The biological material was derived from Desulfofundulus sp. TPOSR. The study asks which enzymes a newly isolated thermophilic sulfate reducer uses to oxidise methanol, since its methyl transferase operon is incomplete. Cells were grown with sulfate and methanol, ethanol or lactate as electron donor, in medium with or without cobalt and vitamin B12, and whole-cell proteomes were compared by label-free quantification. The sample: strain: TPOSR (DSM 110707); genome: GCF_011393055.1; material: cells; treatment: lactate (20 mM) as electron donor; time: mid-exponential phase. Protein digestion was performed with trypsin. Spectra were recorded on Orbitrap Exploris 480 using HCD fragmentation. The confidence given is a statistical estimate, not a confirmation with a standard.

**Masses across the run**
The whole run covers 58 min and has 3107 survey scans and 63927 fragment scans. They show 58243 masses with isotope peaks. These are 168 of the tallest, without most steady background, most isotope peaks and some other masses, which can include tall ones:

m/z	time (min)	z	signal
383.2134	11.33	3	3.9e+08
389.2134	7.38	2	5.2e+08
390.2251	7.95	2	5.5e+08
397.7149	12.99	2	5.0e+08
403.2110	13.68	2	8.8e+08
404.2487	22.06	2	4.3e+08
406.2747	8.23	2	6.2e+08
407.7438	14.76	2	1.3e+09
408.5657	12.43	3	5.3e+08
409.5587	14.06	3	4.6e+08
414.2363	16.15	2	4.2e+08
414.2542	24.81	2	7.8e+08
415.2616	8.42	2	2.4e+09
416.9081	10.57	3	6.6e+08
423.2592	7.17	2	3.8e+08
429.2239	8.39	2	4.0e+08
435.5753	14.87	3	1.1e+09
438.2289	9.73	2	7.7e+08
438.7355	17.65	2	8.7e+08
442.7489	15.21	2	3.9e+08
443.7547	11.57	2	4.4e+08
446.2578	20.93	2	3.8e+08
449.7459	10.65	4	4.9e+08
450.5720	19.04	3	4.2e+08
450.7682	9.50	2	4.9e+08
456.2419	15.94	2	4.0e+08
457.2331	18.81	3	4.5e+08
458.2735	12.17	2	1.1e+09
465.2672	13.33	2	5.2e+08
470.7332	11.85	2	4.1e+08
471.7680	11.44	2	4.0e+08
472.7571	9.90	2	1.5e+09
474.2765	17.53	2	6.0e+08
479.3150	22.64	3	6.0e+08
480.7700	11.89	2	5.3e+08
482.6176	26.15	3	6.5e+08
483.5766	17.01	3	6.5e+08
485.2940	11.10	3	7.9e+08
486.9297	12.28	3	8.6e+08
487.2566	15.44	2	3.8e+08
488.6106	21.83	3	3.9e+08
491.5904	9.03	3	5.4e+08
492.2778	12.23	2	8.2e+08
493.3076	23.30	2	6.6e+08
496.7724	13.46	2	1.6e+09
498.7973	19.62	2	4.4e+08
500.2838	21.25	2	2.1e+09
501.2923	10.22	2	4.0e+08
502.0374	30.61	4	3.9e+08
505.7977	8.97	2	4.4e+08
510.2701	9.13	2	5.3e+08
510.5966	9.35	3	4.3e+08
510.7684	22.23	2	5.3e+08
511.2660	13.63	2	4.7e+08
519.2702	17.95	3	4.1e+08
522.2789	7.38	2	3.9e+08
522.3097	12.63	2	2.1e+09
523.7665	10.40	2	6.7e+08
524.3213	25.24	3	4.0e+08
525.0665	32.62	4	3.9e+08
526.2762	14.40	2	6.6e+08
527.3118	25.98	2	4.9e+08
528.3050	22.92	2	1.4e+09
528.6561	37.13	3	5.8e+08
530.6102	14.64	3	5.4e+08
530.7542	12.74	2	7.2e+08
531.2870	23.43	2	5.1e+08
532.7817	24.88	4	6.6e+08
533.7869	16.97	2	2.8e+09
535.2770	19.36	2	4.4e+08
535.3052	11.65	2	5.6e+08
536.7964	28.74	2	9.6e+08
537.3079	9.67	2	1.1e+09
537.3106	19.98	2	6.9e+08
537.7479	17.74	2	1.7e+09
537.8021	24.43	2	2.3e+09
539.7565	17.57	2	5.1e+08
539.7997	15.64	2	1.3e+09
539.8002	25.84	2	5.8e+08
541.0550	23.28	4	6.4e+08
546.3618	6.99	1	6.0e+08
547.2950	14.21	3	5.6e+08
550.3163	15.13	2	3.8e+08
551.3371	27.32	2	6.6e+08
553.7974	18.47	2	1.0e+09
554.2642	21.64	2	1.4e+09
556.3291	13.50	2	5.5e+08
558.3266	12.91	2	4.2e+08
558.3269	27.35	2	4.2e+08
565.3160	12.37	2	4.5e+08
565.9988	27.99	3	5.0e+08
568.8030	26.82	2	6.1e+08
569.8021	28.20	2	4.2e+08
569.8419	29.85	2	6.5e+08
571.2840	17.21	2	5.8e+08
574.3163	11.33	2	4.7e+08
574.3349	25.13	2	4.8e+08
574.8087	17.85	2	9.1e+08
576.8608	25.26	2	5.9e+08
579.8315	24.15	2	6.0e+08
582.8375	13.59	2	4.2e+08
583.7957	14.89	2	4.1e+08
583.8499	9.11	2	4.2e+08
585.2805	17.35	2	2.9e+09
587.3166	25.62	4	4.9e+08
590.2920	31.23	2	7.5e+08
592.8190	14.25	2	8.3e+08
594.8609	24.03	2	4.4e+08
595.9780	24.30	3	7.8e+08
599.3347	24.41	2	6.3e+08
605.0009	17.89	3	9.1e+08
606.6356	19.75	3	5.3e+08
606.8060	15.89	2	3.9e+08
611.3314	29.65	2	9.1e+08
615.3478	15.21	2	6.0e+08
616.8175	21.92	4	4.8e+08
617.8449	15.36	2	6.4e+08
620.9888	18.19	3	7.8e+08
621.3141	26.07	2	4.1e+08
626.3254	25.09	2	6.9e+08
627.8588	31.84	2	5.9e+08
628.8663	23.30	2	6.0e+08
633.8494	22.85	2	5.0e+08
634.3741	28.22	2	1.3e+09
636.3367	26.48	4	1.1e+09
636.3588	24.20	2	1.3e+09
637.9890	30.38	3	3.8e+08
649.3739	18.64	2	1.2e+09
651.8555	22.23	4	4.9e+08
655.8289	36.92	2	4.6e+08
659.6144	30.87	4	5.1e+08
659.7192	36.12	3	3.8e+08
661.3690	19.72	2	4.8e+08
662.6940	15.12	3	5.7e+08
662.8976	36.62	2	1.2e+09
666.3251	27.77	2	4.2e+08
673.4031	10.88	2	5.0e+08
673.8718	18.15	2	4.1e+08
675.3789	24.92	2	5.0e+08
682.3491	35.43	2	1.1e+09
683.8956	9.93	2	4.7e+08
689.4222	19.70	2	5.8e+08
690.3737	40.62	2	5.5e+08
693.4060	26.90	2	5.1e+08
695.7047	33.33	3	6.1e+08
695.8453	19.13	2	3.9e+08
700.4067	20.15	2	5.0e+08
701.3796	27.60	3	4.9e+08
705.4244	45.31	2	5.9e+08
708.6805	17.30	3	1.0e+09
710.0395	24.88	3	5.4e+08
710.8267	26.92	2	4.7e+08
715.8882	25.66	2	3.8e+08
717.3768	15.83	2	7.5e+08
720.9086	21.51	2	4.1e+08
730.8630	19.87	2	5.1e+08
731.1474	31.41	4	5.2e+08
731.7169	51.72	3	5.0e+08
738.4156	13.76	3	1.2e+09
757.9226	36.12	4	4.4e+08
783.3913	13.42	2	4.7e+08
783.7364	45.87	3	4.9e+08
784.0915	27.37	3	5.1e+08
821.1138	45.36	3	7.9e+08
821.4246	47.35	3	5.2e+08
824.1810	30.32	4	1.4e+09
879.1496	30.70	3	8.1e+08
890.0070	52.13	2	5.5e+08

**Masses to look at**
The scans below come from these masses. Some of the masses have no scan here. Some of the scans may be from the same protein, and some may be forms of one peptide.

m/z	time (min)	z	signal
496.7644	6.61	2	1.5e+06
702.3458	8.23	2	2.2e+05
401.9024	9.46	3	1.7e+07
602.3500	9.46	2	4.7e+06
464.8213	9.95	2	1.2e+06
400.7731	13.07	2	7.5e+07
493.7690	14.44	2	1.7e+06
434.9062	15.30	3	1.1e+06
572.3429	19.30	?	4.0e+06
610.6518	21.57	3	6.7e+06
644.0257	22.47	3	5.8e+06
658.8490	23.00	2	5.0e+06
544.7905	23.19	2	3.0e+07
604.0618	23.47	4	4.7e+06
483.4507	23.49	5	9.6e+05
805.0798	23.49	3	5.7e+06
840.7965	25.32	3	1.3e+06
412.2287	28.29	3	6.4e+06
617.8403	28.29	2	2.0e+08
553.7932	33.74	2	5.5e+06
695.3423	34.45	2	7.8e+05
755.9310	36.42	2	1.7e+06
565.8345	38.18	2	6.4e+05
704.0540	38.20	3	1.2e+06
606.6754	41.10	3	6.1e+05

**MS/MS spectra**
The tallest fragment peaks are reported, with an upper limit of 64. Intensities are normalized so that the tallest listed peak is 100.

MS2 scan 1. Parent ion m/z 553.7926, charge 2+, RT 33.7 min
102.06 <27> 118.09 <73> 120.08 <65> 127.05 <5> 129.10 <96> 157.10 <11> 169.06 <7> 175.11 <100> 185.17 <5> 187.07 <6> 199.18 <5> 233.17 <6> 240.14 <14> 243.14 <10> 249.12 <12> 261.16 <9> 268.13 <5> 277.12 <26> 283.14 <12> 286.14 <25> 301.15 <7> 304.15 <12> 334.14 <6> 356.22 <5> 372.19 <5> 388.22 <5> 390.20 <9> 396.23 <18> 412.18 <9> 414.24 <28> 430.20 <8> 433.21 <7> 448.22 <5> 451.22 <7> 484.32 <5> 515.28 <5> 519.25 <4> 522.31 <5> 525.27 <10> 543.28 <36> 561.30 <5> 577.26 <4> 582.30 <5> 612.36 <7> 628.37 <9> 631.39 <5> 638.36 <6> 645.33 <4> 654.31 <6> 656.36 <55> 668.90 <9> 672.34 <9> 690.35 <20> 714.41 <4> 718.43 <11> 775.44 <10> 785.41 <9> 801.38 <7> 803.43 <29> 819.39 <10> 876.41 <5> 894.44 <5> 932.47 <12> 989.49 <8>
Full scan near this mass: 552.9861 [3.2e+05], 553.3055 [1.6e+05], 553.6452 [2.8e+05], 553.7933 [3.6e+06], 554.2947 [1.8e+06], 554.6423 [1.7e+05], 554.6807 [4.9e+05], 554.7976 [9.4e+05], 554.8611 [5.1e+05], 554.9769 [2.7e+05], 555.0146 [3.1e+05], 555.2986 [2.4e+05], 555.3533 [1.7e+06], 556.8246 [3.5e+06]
Annotated peaks:
  118.09 y1
  175.11 y2
  304.15 y3
  451.22 y4
  301.15 b3
  414.24 b4
  543.28 b5
  656.36 b6
  803.43 b7
  932.47 b8
  989.49 b9
  157.10 y2-H2O
  286.14 y3-H2O
  433.21 y4-H2O
  283.14 b3-H2O
  396.23 b4-H2O
  638.36 b6-H2O
  785.41 b7-H2O
  515.28 a5
  628.37 a6
  775.44 a7
  169.06 internal EG-H2O
  187.07 internal EG
  233.17 internal LF-CO
  243.14 internal IE
  249.12 internal FE-CO
  261.16 internal LF
  277.12 internal FE
  334.14 internal FEG
  356.22 internal IEL
  372.19 internal ELF-H2O
  390.20 internal ELF
  484.32 internal KIEL
  519.25 internal ELFE
  102.06 imm. E
  120.08 imm. F
Best match: GDKIELFEGV
Est. probability: 0.99
Protein: Large ribosomal subunit protein uL23 (rplW, A0A1M6G810, Desulfofundulus thermosubterraneus)

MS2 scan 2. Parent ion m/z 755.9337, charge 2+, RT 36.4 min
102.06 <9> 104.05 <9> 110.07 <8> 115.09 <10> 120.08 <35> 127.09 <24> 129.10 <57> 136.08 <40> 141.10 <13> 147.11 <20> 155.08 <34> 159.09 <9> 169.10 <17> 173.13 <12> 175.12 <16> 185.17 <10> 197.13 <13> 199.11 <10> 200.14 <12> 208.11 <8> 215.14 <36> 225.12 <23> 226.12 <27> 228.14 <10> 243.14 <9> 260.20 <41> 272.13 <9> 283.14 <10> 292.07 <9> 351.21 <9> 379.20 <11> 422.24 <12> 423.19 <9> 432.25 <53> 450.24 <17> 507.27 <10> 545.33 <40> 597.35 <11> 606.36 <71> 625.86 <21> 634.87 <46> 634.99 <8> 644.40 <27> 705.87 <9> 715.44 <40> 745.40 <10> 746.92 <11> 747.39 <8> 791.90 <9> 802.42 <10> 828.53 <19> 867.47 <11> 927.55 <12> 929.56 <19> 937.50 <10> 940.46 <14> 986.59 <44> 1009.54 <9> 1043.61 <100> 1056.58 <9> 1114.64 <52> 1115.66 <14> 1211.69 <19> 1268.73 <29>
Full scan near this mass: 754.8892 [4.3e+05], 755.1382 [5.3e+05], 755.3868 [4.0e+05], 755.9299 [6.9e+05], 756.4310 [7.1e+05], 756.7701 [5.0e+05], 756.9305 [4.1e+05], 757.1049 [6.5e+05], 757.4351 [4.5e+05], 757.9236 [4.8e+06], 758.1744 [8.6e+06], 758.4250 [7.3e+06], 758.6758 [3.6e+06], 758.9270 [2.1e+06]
Annotated peaks:
  147.11 y1
  260.20 y2
  432.25 y4
  545.33 y5
  644.40 y6
  715.44 y7
  828.53 y8
  929.56 y9
  986.59 y10
  1043.61 y11
  1114.64 y12
  1211.69 y13
  606.36 y13^2
  1268.73 y14
  634.87 y14^2
  243.14 b2
  867.47 b10
  129.10 y1-H2O
  597.35 y13-H2O^2
  625.86 y14-H2O^2
  225.12 b2-H2O
  379.20 b4-H2O
  450.24 b5-H2O
  507.27 b6-H2O
  102.06 a1
  215.14 a2
  746.92 precursor-H2O^2
  127.09 internal GP-CO
  141.10 internal PA-CO
  155.08 internal GP
  169.10 internal PA
  226.12 internal GPA
  283.14 internal GPAG
Best match: ELGPAGGTLAVIGDLK
Est. probability: 0.99
Protein: Uncharacterized conserved protein, DUF39 family (SAMN02745219_02792, A0A1M6K6F4, Desulfofundulus thermosubterraneus)

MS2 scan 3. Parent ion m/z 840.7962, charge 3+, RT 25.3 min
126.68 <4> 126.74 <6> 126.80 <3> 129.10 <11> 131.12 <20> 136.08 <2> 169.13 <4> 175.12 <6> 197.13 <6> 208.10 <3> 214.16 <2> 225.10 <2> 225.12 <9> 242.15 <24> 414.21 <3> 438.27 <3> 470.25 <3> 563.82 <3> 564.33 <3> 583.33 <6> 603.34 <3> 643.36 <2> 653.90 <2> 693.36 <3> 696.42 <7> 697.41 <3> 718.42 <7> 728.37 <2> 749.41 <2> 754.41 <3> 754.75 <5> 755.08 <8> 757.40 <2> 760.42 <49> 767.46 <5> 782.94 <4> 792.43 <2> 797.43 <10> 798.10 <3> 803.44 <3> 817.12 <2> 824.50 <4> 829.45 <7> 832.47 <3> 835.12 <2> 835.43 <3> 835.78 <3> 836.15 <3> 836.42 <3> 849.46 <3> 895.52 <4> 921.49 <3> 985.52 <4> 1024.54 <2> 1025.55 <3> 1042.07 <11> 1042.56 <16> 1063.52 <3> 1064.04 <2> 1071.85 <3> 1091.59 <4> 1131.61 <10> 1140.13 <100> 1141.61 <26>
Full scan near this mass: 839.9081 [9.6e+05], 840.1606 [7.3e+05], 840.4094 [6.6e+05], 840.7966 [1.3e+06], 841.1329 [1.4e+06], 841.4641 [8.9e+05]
Annotated peaks:
  175.12 y1
  470.25 y4
  583.33 y5
  696.42 y6
  767.46 y7
  895.52 y8
  1024.54 y9
  921.49 y15^2
  985.52 y16^2
  1042.07 y17^2
  1091.59 y18^2
  1140.13 y19^2
  760.42 y19^3
  242.15 b2
  438.27 b4
  1131.61 y19-NH3^2
  225.12 b2-NH3
  214.16 a2
  835.12 precursor-NH3^3
  169.13 internal PV-CO
  197.13 internal PV
  225.10 internal HS
  1025.55 y9 isotope
Best match: LQPVLQFREQKEEQAILAHSR
Est. probability: 0.99
Protein: Flagellar FliJ protein (SAMN02745219_01583, A0A1M6FX53, Desulfofundulus thermosubterraneus)

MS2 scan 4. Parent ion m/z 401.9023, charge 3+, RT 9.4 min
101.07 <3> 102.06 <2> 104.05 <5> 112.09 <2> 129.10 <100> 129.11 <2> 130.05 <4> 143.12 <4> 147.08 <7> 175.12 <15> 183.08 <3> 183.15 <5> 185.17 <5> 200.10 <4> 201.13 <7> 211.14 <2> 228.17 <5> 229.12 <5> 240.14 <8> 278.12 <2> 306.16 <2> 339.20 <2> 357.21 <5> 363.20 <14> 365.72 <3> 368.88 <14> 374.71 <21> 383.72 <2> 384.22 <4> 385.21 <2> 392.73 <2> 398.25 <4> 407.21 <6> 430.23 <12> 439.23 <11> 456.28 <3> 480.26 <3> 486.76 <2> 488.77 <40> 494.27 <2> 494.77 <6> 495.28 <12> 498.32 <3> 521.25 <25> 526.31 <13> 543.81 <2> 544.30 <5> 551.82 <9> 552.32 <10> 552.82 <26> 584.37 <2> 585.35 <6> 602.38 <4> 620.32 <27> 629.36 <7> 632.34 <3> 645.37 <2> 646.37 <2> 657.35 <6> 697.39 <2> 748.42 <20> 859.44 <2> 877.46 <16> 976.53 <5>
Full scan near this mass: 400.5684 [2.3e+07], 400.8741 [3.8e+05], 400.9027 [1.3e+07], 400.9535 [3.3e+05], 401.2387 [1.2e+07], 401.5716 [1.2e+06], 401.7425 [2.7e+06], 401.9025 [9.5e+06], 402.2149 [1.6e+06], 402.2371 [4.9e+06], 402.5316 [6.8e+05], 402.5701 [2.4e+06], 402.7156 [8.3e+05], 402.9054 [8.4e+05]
Annotated peaks:
  175.12 y1
  306.16 y2
  407.21 y3
  521.25 y4
  620.32 y5
  748.42 y6
  374.71 y6^2
  877.46 y7
  439.23 y7^2
  976.53 y8
  488.77 y8^2
  552.82 y9^2
  368.88 y9^3
  228.17 b2
  456.28 b4
  584.37 b5
  859.44 y7-H2O
  430.23 y7-H2O^2
  480.26 y8-NH3^2
  543.81 y9-H2O^2
  544.30 y9-NH3^2
  211.14 b2-NH3
  201.13 internal VE-CO
  229.12 internal VE
  339.20 internal KVE-H2O
  357.21 internal KVE
  102.06 imm. E
  104.05 imm. M
  112.09 imm. R-NH3
  129.11 imm. R
Best match: VKVEKVNTMR
Est. probability: 0.99
Protein: Large ribosomal subunit protein uL23 (rplW, A0A1M6G810, Desulfofundulus thermosubterraneus)

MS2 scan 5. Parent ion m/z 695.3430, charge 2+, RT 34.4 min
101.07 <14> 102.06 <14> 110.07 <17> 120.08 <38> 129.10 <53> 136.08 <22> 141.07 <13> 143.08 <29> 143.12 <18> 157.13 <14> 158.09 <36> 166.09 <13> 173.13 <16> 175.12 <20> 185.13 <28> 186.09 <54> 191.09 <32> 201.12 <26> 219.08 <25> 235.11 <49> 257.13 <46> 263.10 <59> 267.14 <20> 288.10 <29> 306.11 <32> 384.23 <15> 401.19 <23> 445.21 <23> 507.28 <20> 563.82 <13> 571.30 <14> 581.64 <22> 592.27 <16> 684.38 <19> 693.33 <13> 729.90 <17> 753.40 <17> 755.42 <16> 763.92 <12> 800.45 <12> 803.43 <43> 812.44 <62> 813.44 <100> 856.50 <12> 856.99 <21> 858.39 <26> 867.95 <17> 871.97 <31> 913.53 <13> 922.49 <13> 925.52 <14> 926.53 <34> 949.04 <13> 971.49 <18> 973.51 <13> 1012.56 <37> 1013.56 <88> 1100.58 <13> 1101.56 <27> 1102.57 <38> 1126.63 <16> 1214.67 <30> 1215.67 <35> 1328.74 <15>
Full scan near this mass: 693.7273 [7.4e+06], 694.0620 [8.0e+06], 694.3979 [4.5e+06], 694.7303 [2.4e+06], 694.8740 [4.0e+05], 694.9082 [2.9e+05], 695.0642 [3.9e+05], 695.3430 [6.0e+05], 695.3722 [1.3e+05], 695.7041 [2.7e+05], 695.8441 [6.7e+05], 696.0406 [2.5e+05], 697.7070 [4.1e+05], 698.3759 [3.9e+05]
Annotated peaks:
  166.09 y1
  267.14 y2
  971.49 y8
  219.08 b2
  306.11 b3
  288.10 b3-H2O
  401.19 b4-H2O
  191.09 a2
  120.08 imm. F
  136.08 imm. Y
Best match: SMSLLADNKYTF
Est. probability: 0.85
Protein: Large ribosomal subunit protein uL23 (rplW, A0A1M6G810, Desulfofundulus thermosubterraneus)

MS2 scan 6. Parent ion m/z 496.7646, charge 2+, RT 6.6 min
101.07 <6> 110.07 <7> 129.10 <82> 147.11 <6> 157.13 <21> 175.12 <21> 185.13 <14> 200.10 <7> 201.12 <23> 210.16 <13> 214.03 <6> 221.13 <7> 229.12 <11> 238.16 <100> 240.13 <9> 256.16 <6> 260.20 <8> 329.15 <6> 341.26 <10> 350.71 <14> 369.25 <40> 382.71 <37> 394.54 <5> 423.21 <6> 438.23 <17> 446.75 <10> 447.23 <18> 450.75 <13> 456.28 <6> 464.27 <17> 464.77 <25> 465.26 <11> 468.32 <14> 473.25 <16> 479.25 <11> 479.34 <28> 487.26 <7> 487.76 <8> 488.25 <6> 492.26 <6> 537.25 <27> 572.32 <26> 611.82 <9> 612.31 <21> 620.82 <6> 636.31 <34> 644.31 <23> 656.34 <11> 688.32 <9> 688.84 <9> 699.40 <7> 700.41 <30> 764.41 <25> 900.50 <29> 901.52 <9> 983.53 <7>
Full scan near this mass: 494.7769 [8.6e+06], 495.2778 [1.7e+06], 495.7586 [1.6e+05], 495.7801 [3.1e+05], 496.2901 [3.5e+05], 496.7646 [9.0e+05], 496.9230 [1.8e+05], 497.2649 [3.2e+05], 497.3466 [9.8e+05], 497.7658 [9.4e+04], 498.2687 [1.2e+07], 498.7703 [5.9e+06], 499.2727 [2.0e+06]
Compared with scan 4, this peptide measures about 211.17 Da lighter. The peaks in common include scan 4's y1. Moved by the same mass, divided by the ion's charge: that scan's y6 to 537.25 (y4 here), y9^2 to 447.23 (y7^2 here).
Annotated peaks:
  175.12 y1
  423.21 y3
  537.25 y4
  636.31 y5
  764.41 y6
  382.71 y6^2
  447.23 y7^2
  229.12 b2
  456.28 b4
  473.25 y4-CH4SO
  572.32 y5-CH4SO
  700.41 y6-CH4SO
  350.71 y6-CH4SO^2
  438.23 y7-H2O^2
  201.12 a2
  464.77 precursor-CH4SO^2
  487.76 precursor-H2O^2
  488.25 precursor-NH3^2
Best match: VEKVNTM(+15.99)R
Est. probability: 0.99
Protein: Large ribosomal subunit protein uL23 (rplW, A0A1M6G810, Desulfofundulus thermosubterraneus)

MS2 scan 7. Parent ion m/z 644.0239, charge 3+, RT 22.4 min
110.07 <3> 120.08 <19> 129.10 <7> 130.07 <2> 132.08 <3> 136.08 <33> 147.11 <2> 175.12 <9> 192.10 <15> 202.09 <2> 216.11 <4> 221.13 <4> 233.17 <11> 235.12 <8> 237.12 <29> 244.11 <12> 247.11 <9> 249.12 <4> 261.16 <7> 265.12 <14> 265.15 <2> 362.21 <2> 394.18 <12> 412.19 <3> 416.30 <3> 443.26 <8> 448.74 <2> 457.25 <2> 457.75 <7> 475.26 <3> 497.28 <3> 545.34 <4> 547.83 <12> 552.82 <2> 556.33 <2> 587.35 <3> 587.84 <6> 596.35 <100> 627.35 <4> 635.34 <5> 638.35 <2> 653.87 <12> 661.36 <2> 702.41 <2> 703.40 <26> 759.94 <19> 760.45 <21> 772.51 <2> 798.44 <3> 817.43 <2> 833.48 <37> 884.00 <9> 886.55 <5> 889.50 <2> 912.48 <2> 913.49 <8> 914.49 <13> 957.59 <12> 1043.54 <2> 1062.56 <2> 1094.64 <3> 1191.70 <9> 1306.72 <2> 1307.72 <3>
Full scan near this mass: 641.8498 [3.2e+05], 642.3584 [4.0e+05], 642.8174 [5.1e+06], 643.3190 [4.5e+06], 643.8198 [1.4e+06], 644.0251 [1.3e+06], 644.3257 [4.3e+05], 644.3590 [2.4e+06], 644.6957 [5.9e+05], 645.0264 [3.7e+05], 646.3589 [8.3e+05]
Annotated peaks:
  147.11 y1
  416.30 y3
  545.34 y4
  772.51 y6
  886.55 y7
  957.59 y8
  1094.64 y9
  547.83 y9^2
  1191.70 y10
  596.35 y10^2
  1306.72 y11
  653.87 y11^2
  703.40 y12^2
  759.94 y13^2
  833.48 y14^2
  884.00 y15^2
  265.12 b2
  412.19 b3
  129.10 y1-H2O
  587.35 y10-H2O^2
  587.84 y10-NH3^2
  247.11 b2-H2O
  394.18 b3-H2O
  237.12 a2
  638.35 precursor-NH3^3
  221.13 internal TF-CO
  235.12 internal PH
  249.12 internal TF
  362.21 internal TFI
  475.26 internal FIVD
  110.07 imm. H
  120.08 imm. F
  136.08 imm. Y
  760.45 y13^2 isotope
  1307.72 y11 isotope
Best match: YTFIVDPHANKVEIK(+27.99)K
Est. probability: 0.80
Protein: Large ribosomal subunit protein uL23 (rplW, A0A1M6G810, Desulfofundulus thermosubterraneus), if the peptide is right

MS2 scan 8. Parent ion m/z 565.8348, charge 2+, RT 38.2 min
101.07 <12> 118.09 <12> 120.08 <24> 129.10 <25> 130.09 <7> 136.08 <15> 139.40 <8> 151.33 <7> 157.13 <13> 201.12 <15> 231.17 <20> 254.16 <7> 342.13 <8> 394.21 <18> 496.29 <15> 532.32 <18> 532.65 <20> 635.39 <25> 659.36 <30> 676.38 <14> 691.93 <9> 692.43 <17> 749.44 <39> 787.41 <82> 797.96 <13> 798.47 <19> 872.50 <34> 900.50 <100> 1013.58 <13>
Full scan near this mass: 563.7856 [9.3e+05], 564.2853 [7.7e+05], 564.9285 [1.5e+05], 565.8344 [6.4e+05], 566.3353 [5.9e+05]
Annotated peaks:
  118.09 y1
  231.17 y2
  635.39 y5
  254.16 b2
  496.29 b4
  659.36 b5
  787.41 b6
  394.21 b6^2
  900.50 b7
  1013.58 b8
  872.50 a7
  101.07 imm. Q
  136.08 imm. Y
Best match: RPELYQLLV
Est. probability: 0.99
Protein: Predicted amidohydrolase (SAMN02745219_02500, A0A1M6J4A2, Desulfofundulus thermosubterraneus)

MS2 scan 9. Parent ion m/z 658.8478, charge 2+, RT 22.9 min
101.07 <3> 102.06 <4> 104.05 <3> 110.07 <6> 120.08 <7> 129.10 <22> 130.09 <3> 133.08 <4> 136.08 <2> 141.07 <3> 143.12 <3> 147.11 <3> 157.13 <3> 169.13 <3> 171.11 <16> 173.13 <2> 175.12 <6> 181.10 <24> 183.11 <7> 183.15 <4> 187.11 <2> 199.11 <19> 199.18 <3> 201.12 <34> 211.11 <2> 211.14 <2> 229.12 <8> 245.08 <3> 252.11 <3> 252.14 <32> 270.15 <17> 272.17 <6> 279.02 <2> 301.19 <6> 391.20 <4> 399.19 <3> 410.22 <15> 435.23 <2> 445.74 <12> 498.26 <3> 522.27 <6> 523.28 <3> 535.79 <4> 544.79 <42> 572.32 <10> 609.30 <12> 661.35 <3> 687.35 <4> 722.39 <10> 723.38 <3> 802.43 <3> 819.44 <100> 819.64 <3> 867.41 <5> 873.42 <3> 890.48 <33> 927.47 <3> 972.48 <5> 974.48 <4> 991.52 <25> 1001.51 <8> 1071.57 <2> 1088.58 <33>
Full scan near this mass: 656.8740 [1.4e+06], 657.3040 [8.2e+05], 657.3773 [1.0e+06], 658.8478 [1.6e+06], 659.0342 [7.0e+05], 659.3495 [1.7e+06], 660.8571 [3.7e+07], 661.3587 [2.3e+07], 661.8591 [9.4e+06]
Annotated peaks:
  175.12 y1
  272.17 y2
  435.23 y3
  522.27 y4
  609.30 y5
  722.39 y6
  819.44 y7
  410.22 y7^2
  890.48 y8
  445.74 y8^2
  991.52 y9
  1088.58 y10
  544.79 y10^2
  229.12 b2
  498.26 b5
  535.79 y10-H2O^2
  211.11 b2-H2O
  102.06 a1
  201.12 a2
  171.11 internal PT-CO
  181.10 internal PT-H2O
  183.15 internal PL-CO
  199.11 internal PT
  211.14 internal PL
  252.14 internal PTA-H2O
  270.15 internal PTA
  136.08 imm. Y
Best match: EVPTAPLSSYPR
Est. probability: 0.99
Protein: Uncharacterized conserved protein, DUF39 family (SAMN02745219_02792, A0A1M6K6F4, Desulfofundulus thermosubterraneus)

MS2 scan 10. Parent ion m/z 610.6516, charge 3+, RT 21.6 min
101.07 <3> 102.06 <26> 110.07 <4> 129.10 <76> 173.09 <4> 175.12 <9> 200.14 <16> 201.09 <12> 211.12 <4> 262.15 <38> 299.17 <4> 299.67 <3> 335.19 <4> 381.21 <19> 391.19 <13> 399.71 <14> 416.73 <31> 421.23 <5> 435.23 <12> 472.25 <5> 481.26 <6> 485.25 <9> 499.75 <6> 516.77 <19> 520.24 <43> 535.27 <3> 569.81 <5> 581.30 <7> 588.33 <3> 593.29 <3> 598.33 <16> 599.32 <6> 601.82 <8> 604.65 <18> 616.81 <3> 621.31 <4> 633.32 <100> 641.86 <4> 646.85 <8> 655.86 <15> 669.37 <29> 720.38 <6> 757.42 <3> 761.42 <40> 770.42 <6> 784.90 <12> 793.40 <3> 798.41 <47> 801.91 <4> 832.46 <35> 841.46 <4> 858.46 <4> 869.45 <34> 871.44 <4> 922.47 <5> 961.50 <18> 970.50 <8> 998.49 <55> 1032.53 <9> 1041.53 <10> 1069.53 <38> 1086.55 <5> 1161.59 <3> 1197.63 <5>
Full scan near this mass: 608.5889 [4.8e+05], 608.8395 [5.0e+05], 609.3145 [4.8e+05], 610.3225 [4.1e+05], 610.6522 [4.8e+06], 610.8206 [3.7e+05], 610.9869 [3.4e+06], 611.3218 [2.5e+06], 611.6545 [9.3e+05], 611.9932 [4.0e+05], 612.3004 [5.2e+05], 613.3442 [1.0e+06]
Annotated peaks:
  175.12 y1
  262.15 y2
  391.19 y3
  520.24 y4
  633.32 y5
  761.42 y6
  381.21 y6^2
  832.46 y7
  416.73 y7^2
  961.50 y8
  481.26 y8^2
  1032.53 y9
  516.77 y9^2
  1161.59 y10
  581.30 y10^2
  616.81 y11^2
  801.91 y14^2
  485.25 b4
  598.33 b5
  299.67 b5^2
  669.37 b6
  335.19 b6^2
  798.41 b7
  399.71 b7^2
  869.45 b8
  435.23 b8^2
  998.49 b9
  499.75 b9^2
  1069.53 b10
  535.27 b10^2
  1197.63 b11
  599.32 b11^2
  655.86 b12^2
  720.38 b13^2
  784.90 b14^2
  472.25 y8-H2O^2
  871.44 y15-NH3^2
  211.12 b2-NH3
  646.85 b12-H2O^2
  770.42 a7
  970.50 a9
  1041.53 a10
  604.65 precursor-H2O^3
  173.09 internal AE-CO
  200.14 internal AK
  201.09 internal AE
  101.07 imm. Q
  102.06 imm. E
Best match: ARQELAEAEAKLEESR
Est. probability: 0.99
Protein: Peptidase family M23 (SAMN02745219_00569, A0A1M6C278, Desulfofundulus thermosubterraneus)

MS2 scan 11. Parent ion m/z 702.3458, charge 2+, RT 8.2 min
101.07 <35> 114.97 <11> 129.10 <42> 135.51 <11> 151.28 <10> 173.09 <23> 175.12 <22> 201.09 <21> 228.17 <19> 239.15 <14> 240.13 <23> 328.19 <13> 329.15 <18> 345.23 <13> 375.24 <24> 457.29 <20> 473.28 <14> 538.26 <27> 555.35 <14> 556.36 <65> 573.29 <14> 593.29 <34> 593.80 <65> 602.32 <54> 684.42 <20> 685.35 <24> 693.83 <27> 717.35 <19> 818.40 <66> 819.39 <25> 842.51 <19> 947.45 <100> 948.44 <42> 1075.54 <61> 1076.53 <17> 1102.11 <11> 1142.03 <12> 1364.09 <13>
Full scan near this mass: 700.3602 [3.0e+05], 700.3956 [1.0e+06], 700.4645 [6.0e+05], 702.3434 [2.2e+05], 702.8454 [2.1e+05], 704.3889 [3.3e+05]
Annotated peaks:
  175.12 y1
  345.23 y3
  473.28 y4
  602.32 y5
  717.35 y6
  818.40 y7
  947.45 y8
  1075.54 y9
  201.09 b2
  329.15 b3
  593.29 y10-H2O^2
  593.80 y10-NH3^2
  173.09 a2
  693.83 precursor-NH3^2
  101.07 imm. Q
Best match: AEQKETDEQGLR
Est. probability: 0.99
Protein: Flagellar FliJ protein (SAMN02745219_01583, A0A1M6FX53, Desulfofundulus thermosubterraneus)

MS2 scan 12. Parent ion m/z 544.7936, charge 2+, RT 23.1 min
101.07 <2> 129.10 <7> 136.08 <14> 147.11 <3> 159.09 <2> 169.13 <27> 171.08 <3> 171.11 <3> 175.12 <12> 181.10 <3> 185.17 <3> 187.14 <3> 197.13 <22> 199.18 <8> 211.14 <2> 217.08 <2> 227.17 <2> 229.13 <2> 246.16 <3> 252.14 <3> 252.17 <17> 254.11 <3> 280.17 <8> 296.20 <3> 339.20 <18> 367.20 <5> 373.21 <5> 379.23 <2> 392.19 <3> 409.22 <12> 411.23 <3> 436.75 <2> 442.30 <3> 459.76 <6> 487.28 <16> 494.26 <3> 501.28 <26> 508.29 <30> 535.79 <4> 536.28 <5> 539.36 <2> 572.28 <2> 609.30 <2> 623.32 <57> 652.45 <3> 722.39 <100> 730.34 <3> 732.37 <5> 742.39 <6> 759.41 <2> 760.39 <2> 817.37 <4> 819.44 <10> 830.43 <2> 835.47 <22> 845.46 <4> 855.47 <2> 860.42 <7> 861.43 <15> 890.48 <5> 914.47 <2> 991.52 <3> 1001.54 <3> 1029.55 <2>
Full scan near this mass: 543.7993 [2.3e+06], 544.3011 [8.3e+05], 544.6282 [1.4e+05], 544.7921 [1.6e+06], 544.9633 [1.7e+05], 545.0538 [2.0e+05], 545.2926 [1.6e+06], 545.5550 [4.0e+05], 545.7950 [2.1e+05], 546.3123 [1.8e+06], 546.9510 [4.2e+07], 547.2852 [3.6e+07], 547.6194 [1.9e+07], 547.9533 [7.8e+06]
Relative to scan 9, this peptide measures about 228.11 Da lighter. Shared peaks include scan 9's y1, y5, y6, y7, y8 and y9.
Annotated peaks:
  175.12 y1
  609.30 y5
  722.39 y6
  819.44 y7
  890.48 y8
  991.52 y9
  367.20 b4
  914.47 b9
  181.10 b2-H2O
  252.14 b3-H2O
  171.11 a2
  339.20 a4
  535.79 precursor-H2O^2
  536.28 precursor-NH3^2
  136.08 imm. Y
Best match: PTAPLSSYPR
Est. probability: 0.99
Protein: Uncharacterized conserved protein, DUF39 family (SAMN02745219_02792, A0A1M6K6F4, Desulfofundulus thermosubterraneus)

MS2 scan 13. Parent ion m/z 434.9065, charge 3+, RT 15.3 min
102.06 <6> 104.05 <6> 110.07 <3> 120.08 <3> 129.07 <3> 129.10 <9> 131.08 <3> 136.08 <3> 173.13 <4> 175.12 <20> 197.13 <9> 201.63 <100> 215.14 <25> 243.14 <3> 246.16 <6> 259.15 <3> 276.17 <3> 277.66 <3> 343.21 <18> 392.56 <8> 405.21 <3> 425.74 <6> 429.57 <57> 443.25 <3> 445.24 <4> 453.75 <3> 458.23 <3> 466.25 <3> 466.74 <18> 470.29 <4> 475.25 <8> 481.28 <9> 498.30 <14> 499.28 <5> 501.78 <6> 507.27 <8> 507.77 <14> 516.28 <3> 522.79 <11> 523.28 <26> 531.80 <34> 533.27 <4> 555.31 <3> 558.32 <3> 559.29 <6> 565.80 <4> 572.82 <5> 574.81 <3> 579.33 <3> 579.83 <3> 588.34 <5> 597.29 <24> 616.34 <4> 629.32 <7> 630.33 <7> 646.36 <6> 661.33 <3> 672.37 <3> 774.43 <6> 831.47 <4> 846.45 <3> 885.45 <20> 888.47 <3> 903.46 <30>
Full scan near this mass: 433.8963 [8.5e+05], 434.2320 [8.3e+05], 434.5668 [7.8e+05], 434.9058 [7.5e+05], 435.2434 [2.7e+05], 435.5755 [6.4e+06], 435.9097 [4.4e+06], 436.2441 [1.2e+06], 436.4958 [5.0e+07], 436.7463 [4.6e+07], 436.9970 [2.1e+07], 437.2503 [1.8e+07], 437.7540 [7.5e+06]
Annotated peaks:
  175.12 y1
  276.17 y2
  405.21 y3
  533.27 y4
  646.36 y5
  774.43 y6
  516.28 y8^2
  572.82 y9^2
  616.34 y10^2
  629.32 y5-NH3
  443.25 y7-H2O^2
  507.27 y8-H2O^2
  507.77 y8-NH3^2
  131.08 a2
  102.06 imm. E
Best match: ASLQEKLQETR
Est. probability: 0.90
Protein: Peptidase family M23 (SAMN02745219_00569, A0A1M6C278, Desulfofundulus thermosubterraneus)

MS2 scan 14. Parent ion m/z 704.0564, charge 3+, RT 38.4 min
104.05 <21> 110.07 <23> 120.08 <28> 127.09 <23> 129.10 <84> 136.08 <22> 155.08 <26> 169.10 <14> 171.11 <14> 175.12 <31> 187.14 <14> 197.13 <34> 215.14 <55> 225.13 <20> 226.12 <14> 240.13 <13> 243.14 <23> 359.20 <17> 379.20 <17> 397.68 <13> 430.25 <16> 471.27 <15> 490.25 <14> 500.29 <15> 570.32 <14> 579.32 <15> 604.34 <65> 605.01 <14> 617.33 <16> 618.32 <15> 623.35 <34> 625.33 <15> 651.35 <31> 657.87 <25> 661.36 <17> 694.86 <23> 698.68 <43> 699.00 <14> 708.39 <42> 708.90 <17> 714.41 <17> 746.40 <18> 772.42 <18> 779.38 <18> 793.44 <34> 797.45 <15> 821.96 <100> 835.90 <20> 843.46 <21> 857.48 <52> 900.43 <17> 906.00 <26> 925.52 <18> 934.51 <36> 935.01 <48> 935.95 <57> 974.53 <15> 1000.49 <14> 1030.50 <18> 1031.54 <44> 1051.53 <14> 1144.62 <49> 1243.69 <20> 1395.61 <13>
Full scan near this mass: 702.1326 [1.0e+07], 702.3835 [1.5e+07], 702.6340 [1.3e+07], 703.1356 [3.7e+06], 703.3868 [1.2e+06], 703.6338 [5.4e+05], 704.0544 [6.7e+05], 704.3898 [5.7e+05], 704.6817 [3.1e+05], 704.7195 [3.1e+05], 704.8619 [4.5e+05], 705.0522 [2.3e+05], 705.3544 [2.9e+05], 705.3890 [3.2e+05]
Compared with scan 2, this peptide measures about 599.29 Da heavier. The peaks in common include scan 2's b2. Shifted by that mass, divided by the ion's charge: that scan's y1 to 746.40 (y6 here), y4 to 1031.54 (y9 here), y5 to 1144.62 (y10 here), y6 to 1243.69 (y11 here), y13^2 to 906.00 (y18^2 here).
Annotated peaks:
  175.12 y1
  359.20 y3
  490.25 y4
  746.40 y6
  430.25 y7^2
  1031.54 y9
  1144.62 y10
  1243.69 y11
  657.87 y12^2
  714.41 y13^2
  793.44 y15^2
  821.96 y16^2
  857.48 y17^2
  906.00 y18^2
  604.34 y18^3
  934.51 y19^2
  623.35 y19^3
  243.14 b2
  925.52 y19-H2O^2
  225.13 b2-H2O
  379.20 b4-H2O
  215.14 a2
  226.12 internal GPA
  104.05 imm. M
  935.01 y19^2 isotope
Best match: ELGPAGGTLAVIGDLKQMSPR
Est. probability: 0.90
Protein: Uncharacterized conserved protein, DUF39 family (SAMN02745219_02792, A0A1M6K6F4, Desulfofundulus thermosubterraneus)

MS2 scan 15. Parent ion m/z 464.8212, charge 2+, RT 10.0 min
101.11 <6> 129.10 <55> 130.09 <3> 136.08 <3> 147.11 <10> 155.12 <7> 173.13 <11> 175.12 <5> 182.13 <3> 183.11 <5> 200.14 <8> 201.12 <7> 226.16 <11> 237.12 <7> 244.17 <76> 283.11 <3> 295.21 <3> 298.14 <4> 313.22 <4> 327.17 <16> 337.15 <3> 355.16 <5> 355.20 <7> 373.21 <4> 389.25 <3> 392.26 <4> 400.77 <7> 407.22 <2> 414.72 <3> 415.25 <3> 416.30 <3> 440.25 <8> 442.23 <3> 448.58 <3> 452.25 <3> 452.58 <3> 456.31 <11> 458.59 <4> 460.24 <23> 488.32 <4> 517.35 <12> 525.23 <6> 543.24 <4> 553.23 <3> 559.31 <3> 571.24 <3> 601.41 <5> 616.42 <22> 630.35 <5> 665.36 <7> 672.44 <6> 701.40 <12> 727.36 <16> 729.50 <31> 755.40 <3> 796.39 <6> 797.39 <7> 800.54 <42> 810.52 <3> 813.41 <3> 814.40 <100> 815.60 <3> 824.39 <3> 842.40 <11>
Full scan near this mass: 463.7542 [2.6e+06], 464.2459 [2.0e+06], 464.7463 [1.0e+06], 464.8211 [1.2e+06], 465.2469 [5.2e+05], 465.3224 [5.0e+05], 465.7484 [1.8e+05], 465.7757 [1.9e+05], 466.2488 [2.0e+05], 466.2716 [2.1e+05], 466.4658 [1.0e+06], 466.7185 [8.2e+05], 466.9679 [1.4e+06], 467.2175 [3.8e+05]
Annotated peaks:
  147.11 y1
  416.30 y3
  517.35 y4
  616.42 y5
  729.50 y6
  800.54 y7
  400.77 y7^2
  200.14 b2
  313.22 b3
  129.10 y1-H2O
  130.09 y1-NH3
  392.26 y7-NH3^2
  182.13 b2-H2O
  183.11 b2-NH3
  295.21 b3-H2O
  101.11 a1
Best match: KAIVTLRK
Est. probability: 0.95
Protein: Large ribosomal subunit protein uL23 (rplW, A0A1M6G810, Desulfofundulus thermosubterraneus)

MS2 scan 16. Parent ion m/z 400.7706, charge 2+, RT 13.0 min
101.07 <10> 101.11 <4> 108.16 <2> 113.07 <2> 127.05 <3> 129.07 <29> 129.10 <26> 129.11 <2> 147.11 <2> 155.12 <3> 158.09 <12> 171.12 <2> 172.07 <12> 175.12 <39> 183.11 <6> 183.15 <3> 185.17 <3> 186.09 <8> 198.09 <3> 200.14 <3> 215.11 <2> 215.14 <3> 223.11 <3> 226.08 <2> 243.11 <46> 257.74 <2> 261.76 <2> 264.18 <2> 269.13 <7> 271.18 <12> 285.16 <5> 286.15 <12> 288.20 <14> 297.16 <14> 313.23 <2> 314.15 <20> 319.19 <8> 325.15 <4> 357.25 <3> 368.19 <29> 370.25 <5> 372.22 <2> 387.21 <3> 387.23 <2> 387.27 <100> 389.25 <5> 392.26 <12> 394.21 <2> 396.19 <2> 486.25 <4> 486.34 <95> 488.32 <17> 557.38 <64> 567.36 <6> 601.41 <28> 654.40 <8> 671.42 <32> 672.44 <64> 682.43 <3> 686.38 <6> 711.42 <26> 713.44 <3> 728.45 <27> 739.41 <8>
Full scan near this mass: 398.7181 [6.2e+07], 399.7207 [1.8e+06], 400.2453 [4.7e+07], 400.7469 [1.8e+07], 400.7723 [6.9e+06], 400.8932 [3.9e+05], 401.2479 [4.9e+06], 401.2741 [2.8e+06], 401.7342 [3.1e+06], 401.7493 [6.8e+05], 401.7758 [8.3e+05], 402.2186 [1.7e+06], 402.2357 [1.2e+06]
Relative to scan 15, the neutral mass is about 128.10 Da lighter. Shared peaks include scan 15's b2 and b3. Shifted by that mass: scan 15's y3 to 288.20 (y2 here), y4 to 389.25 (y3 here), y5 to 488.32 (y4 here), y6 to 601.41 (y5 here), y7 to 672.44 (y6 here).
Annotated peaks:
  175.12 y1
  288.20 y2
  389.25 y3
  488.32 y4
  601.41 y5
  672.44 y6
  200.14 b2
  313.23 b3
  158.09 y1-NH3
  271.18 y2-NH3
  372.22 y3-NH3
  183.11 b2-NH3
  101.11 a1
  129.11 imm. R
Best match: KAIVTLR
Est. probability: 0.90
Protein: Large ribosomal subunit protein uL23 (rplW, A0A1M6G810, Desulfofundulus thermosubterraneus)
Another precursor seems to contribute: AGNAVVLR, 2+, precursor 400.25. Ions: b2 129.07, b3 243.11, b4 314.15, y3 387.27, y4 486.34, y5 557.38, y6 671.42, y7 728.45

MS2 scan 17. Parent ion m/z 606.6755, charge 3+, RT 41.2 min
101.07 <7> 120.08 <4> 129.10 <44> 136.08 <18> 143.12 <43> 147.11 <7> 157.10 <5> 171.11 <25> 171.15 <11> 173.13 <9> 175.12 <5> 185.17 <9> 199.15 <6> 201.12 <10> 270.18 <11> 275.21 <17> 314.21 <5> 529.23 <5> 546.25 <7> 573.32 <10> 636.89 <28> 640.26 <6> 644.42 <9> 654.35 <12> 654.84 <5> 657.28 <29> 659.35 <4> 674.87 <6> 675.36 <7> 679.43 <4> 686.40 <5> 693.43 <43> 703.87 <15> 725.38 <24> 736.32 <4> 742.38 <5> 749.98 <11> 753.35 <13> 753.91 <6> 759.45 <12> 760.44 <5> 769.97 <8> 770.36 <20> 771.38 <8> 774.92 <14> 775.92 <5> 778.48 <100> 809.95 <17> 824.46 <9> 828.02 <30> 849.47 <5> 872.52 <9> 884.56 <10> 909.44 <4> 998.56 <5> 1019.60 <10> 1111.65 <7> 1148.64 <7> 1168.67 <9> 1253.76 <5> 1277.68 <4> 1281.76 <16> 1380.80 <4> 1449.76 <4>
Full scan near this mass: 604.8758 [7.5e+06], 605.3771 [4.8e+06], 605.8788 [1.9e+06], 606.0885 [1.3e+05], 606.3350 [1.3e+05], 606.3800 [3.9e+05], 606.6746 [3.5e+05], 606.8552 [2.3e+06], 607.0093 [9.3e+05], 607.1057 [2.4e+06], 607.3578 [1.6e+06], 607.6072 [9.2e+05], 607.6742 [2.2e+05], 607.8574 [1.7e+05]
Annotated peaks:
  147.11 y1
  644.42 y5
  759.45 y6
  872.52 y7
  1019.60 y8
  1148.64 y9
  1277.68 y10
  674.87 y11^2
  1449.76 y12
  725.38 y12^2
  774.92 y13^2
  824.46 y14^2
  171.11 b2
  270.18 b3
  129.10 y1-H2O
  143.12 a2
  120.08 imm. F
  675.36 y11^2 isotope
Best match: AVVVTAEEFIDIVREK
Est. probability: 0.99
Protein: Uncharacterized conserved protein, DUF39 family (SAMN02745219_02792, A0A1M6K6F4, Desulfofundulus thermosubterraneus)

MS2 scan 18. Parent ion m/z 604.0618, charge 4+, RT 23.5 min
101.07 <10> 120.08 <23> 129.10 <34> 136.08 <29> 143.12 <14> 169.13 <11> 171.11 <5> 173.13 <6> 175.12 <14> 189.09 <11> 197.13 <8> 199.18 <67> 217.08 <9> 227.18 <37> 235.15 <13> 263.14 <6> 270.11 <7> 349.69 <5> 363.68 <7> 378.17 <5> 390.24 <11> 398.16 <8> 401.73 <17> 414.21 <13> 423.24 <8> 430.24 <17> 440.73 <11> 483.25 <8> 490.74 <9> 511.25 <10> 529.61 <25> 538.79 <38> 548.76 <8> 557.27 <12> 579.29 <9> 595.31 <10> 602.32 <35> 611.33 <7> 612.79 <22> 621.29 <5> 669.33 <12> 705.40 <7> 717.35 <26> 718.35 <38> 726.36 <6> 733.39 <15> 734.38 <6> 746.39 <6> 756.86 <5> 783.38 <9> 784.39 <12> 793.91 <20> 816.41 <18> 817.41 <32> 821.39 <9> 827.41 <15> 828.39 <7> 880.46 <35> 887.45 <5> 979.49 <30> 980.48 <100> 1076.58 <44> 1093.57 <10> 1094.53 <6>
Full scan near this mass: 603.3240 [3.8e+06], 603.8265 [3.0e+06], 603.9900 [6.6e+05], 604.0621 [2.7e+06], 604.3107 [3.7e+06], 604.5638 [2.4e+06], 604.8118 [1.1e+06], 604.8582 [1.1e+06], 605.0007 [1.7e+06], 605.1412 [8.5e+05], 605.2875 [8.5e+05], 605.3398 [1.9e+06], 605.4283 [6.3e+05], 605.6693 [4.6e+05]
Annotated peaks:
  175.12 y1
  733.39 y6
  880.46 y7
  440.73 y7^2
  1076.58 y9
  538.79 y9^2
  793.91 y14^2
  529.61 y14^3
  217.08 b2
  579.29 b5
  726.36 b6
  363.68 b6^2
  827.41 b7
  414.21 b7^2
  548.76 b10^2
  612.79 b11^2
  669.33 b12^2
  189.09 a2
  270.11 internal PGD
  378.17 internal FET
  511.25 internal PGDQL
  101.07 imm. Q
  120.08 imm. F
Best match: SEKPHFTPGDQLPVFETEKAR
Est. probability: 0.99
Protein: Predicted amidohydrolase (SAMN02745219_02500, A0A1M6J4A2, Desulfofundulus thermosubterraneus)
Another precursor seems to contribute: LLYVDPATGEK, 2+, precursor 603.33. Ions: b2 227.18, b3 390.24, y6 602.32, y7 717.35, y8 816.41

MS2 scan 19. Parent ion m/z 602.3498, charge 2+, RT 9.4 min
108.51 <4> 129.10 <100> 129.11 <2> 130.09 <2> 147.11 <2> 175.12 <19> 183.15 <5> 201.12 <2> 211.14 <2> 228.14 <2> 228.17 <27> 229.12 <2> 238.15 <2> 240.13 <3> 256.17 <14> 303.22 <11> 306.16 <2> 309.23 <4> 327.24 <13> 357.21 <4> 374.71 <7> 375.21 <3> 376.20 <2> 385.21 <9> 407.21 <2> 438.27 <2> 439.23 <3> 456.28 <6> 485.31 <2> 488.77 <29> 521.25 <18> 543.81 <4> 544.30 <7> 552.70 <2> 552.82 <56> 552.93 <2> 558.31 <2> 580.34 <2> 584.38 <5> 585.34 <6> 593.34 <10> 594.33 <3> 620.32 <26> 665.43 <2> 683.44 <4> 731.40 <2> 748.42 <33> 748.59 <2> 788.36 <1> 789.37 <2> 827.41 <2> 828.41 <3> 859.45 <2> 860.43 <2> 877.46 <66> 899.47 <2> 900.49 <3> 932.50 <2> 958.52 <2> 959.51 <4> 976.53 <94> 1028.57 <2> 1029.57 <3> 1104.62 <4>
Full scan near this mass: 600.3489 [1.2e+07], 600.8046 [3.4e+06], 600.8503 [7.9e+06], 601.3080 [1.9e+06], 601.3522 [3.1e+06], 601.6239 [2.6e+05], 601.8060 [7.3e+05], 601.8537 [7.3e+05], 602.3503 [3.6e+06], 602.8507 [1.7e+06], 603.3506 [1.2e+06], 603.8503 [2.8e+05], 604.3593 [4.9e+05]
The same neutral mass as scan 4, at another charge and at about the same time. Recurring here: that scan's y5, y6, y6^2, y7, y7^2, y8, y8^2 and y9^2.
Annotated peaks:
  175.12 y1
  306.16 y2
  407.21 y3
  521.25 y4
  620.32 y5
  748.42 y6
  374.71 y6^2
  877.46 y7
  439.23 y7^2
  976.53 y8
  488.77 y8^2
  1104.62 y9
  552.82 y9^2
  228.17 b2
  327.24 b3
  456.28 b4
  584.38 b5
  683.44 b6
  1029.57 b9
  859.45 y7-H2O
  860.43 y7-NH3
  958.52 y8-H2O
  959.51 y8-NH3
  543.81 y9-H2O^2
  544.30 y9-NH3^2
  211.14 b2-NH3
  309.23 b3-H2O
  438.27 b4-H2O
  665.43 b6-H2O
  593.34 precursor-H2O^2
  201.12 internal VE-CO
  229.12 internal VE
  357.21 internal KVE
  485.31 internal KVEK
  129.11 imm. R
Best match: VKVEKVNTMR
Est. probability: 0.99
Protein: Large ribosomal subunit protein uL23 (rplW, A0A1M6G810, Desulfofundulus thermosubterraneus)

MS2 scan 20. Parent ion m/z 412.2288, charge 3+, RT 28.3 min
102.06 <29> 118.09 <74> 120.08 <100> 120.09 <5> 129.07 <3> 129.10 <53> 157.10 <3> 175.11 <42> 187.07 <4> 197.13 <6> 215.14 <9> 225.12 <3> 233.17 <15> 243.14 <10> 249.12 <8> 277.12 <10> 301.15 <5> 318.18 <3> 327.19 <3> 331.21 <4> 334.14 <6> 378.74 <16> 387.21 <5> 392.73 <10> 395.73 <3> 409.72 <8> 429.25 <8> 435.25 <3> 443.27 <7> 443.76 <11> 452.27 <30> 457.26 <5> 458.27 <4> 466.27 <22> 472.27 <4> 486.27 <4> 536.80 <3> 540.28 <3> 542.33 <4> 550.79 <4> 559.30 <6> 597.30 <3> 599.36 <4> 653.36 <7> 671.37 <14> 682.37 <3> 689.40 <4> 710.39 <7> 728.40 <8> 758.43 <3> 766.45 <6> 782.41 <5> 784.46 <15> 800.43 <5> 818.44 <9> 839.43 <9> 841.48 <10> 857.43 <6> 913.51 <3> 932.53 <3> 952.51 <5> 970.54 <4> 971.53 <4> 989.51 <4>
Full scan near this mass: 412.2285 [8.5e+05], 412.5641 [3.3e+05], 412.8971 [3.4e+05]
Against scan 1, this peptide measures about 128.09 Da heavier. Shared peaks include scan 1's y1 and y2. Moved by the same mass: that scan's b3 to 429.25 (b4 here), b4 to 542.33 (b5 here), b5 to 671.37 (b6 here), b6 to 784.46 (b7 here).
Annotated peaks:
  118.09 y1
  175.11 y2
  301.15 b3
  429.25 b4
  542.33 b5
  671.37 b6
  784.46 b7
  392.73 b7^2
  466.27 b8^2
  559.30 b10^2
  157.10 y2-H2O
  653.36 b6-H2O
  327.19 b6-H2O^2
  766.45 b7-H2O
  913.51 b8-H2O
  457.26 b8-H2O^2
  187.07 internal EG
  215.14 internal IE-CO
  225.12 internal IE-H2O
  243.14 internal IE
  249.12 internal FE-CO
  277.12 internal FE
  334.14 internal FEG
  102.06 imm. E
  120.08 imm. F
Best match: KGDKIELFEGV
Est. probability: 0.99
Protein: Large ribosomal subunit protein uL23 (rplW, A0A1M6G810, Desulfofundulus thermosubterraneus)

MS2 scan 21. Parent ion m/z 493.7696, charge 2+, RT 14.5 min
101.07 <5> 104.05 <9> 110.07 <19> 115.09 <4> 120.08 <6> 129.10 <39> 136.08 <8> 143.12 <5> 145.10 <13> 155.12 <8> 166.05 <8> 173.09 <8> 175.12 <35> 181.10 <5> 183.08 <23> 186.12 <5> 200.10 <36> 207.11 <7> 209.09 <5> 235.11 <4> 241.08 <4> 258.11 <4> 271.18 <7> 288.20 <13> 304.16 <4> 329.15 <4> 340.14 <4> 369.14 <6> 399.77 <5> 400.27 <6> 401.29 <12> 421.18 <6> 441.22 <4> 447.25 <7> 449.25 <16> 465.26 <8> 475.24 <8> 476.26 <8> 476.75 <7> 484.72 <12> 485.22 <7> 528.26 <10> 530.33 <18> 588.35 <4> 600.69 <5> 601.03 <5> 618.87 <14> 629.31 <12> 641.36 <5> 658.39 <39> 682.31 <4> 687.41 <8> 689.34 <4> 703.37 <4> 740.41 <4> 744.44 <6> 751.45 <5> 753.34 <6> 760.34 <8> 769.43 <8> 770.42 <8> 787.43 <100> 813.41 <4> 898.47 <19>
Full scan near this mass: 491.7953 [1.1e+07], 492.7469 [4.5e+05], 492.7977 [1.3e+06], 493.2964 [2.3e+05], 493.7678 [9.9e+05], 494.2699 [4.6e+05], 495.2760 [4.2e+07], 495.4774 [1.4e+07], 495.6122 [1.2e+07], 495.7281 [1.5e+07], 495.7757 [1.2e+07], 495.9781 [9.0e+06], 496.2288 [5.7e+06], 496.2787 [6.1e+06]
Annotated peaks:
  175.12 y1
  288.20 y2
  401.29 y3
  530.33 y4
  658.39 y5
  787.43 y6
  200.10 b2
  329.15 b3
  271.18 y2-NH3
  641.36 y5-NH3
  769.43 y6-H2O
  898.47 y7-NH3
  449.25 y7-H2O^2
  183.08 b2-NH3
  682.31 b6-NH3
  258.11 internal QE
  101.07 imm. Q
Best match: AQEQEILR
Est. probability: 0.95
Protein: Peptidase family M23 (SAMN02745219_00569, A0A1M6C278, Desulfofundulus thermosubterraneus)

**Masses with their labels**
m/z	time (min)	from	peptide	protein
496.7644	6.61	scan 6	VEKVNTM(+15.99)R	rplW
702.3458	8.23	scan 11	AEQKETDEQGLR	Flagellar FliJ protein (A0A1M6FX53)
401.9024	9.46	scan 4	VKVEKVNTMR	rplW
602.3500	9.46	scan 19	VKVEKVNTMR	rplW
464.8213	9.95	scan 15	KAIVTLRK	rplW
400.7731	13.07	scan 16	KAIVTLR	rplW
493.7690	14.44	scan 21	AQEQEILR	Peptidase family M23 (A0A1M6C278)
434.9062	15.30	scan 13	ASLQEKLQETR	Peptidase family M23 (A0A1M6C278)
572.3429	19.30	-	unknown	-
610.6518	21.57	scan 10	ARQELAEAEAKLEESR	Peptidase family M23 (A0A1M6C278)
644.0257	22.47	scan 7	YTFIVDPHANKVEIK(+27.99)K (uncertain)	rplW, if the peptide is right
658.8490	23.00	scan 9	EVPTAPLSSYPR	Uncharacterized conserved protein, DUF39 family (A0A1M6K6F4)
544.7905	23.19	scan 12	PTAPLSSYPR	Uncharacterized conserved protein, DUF39 family (A0A1M6K6F4)
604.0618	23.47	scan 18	SEKPHFTPGDQLPVFETEKAR	Predicted amidohydrolase (A0A1M6J4A2)
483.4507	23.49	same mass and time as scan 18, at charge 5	SEKPHFTPGDQLPVFETEKAR	Predicted amidohydrolase (A0A1M6J4A2)
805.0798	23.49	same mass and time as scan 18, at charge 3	SEKPHFTPGDQLPVFETEKAR	Predicted amidohydrolase (A0A1M6J4A2)
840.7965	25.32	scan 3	LQPVLQFREQKEEQAILAHSR	Flagellar FliJ protein (A0A1M6FX53)
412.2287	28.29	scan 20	KGDKIELFEGV	rplW
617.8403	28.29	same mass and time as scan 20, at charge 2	KGDKIELFEGV	rplW
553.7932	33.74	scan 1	GDKIELFEGV	rplW
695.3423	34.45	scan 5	SMSLLADNKYTF	rplW
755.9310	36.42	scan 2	ELGPAGGTLAVIGDLK	Uncharacterized conserved protein, DUF39 family (A0A1M6K6F4)
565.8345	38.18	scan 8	RPELYQLLV	Predicted amidohydrolase (A0A1M6J4A2)
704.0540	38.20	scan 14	ELGPAGGTLAVIGDLKQMSPR	Uncharacterized conserved protein, DUF39 family (A0A1M6K6F4)
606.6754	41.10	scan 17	AVVVTAEEFIDIVREK	Uncharacterized conserved protein, DUF39 family (A0A1M6K6F4)

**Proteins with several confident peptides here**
- Scans 1, 4, 5, 6, 15, 16, 19 and 20: 7 peptides of Large ribosomal subunit protein uL23 (rplW, A0A1M6G810, Desulfofundulus thermosubterraneus). These scans cover residues 17-28, 49-58 and 78-95 of its 95 residues. Scan 7 may belong here too.
- Scans 2, 9, 12, 14 and 17: 5 peptides of Uncharacterized conserved protein, DUF39 family (SAMN02745219_02792, A0A1M6K6F4, Desulfofundulus thermosubterraneus). These scans cover residues 18-33, 248-268 and 346-357 of its 397 residues.
- Scans 3 and 11: 2 peptides of Flagellar FliJ protein (SAMN02745219_01583, A0A1M6FX53, Desulfofundulus thermosubterraneus). These scans cover residues 8-28 and 127-138 of its 145 residues.
- Scans 8 and 18: 2 peptides of Predicted amidohydrolase (SAMN02745219_02500, A0A1M6J4A2, Desulfofundulus thermosubterraneus). These scans cover residues 118-138 and 266-274 of its 280 residues.
- Scans 10, 13 and 21: 3 peptides of Peptidase family M23 (SAMN02745219_00569, A0A1M6C278, Desulfofundulus thermosubterraneus). These scans cover residues 28-38, 93-108 and 225-232 of its 377 residues.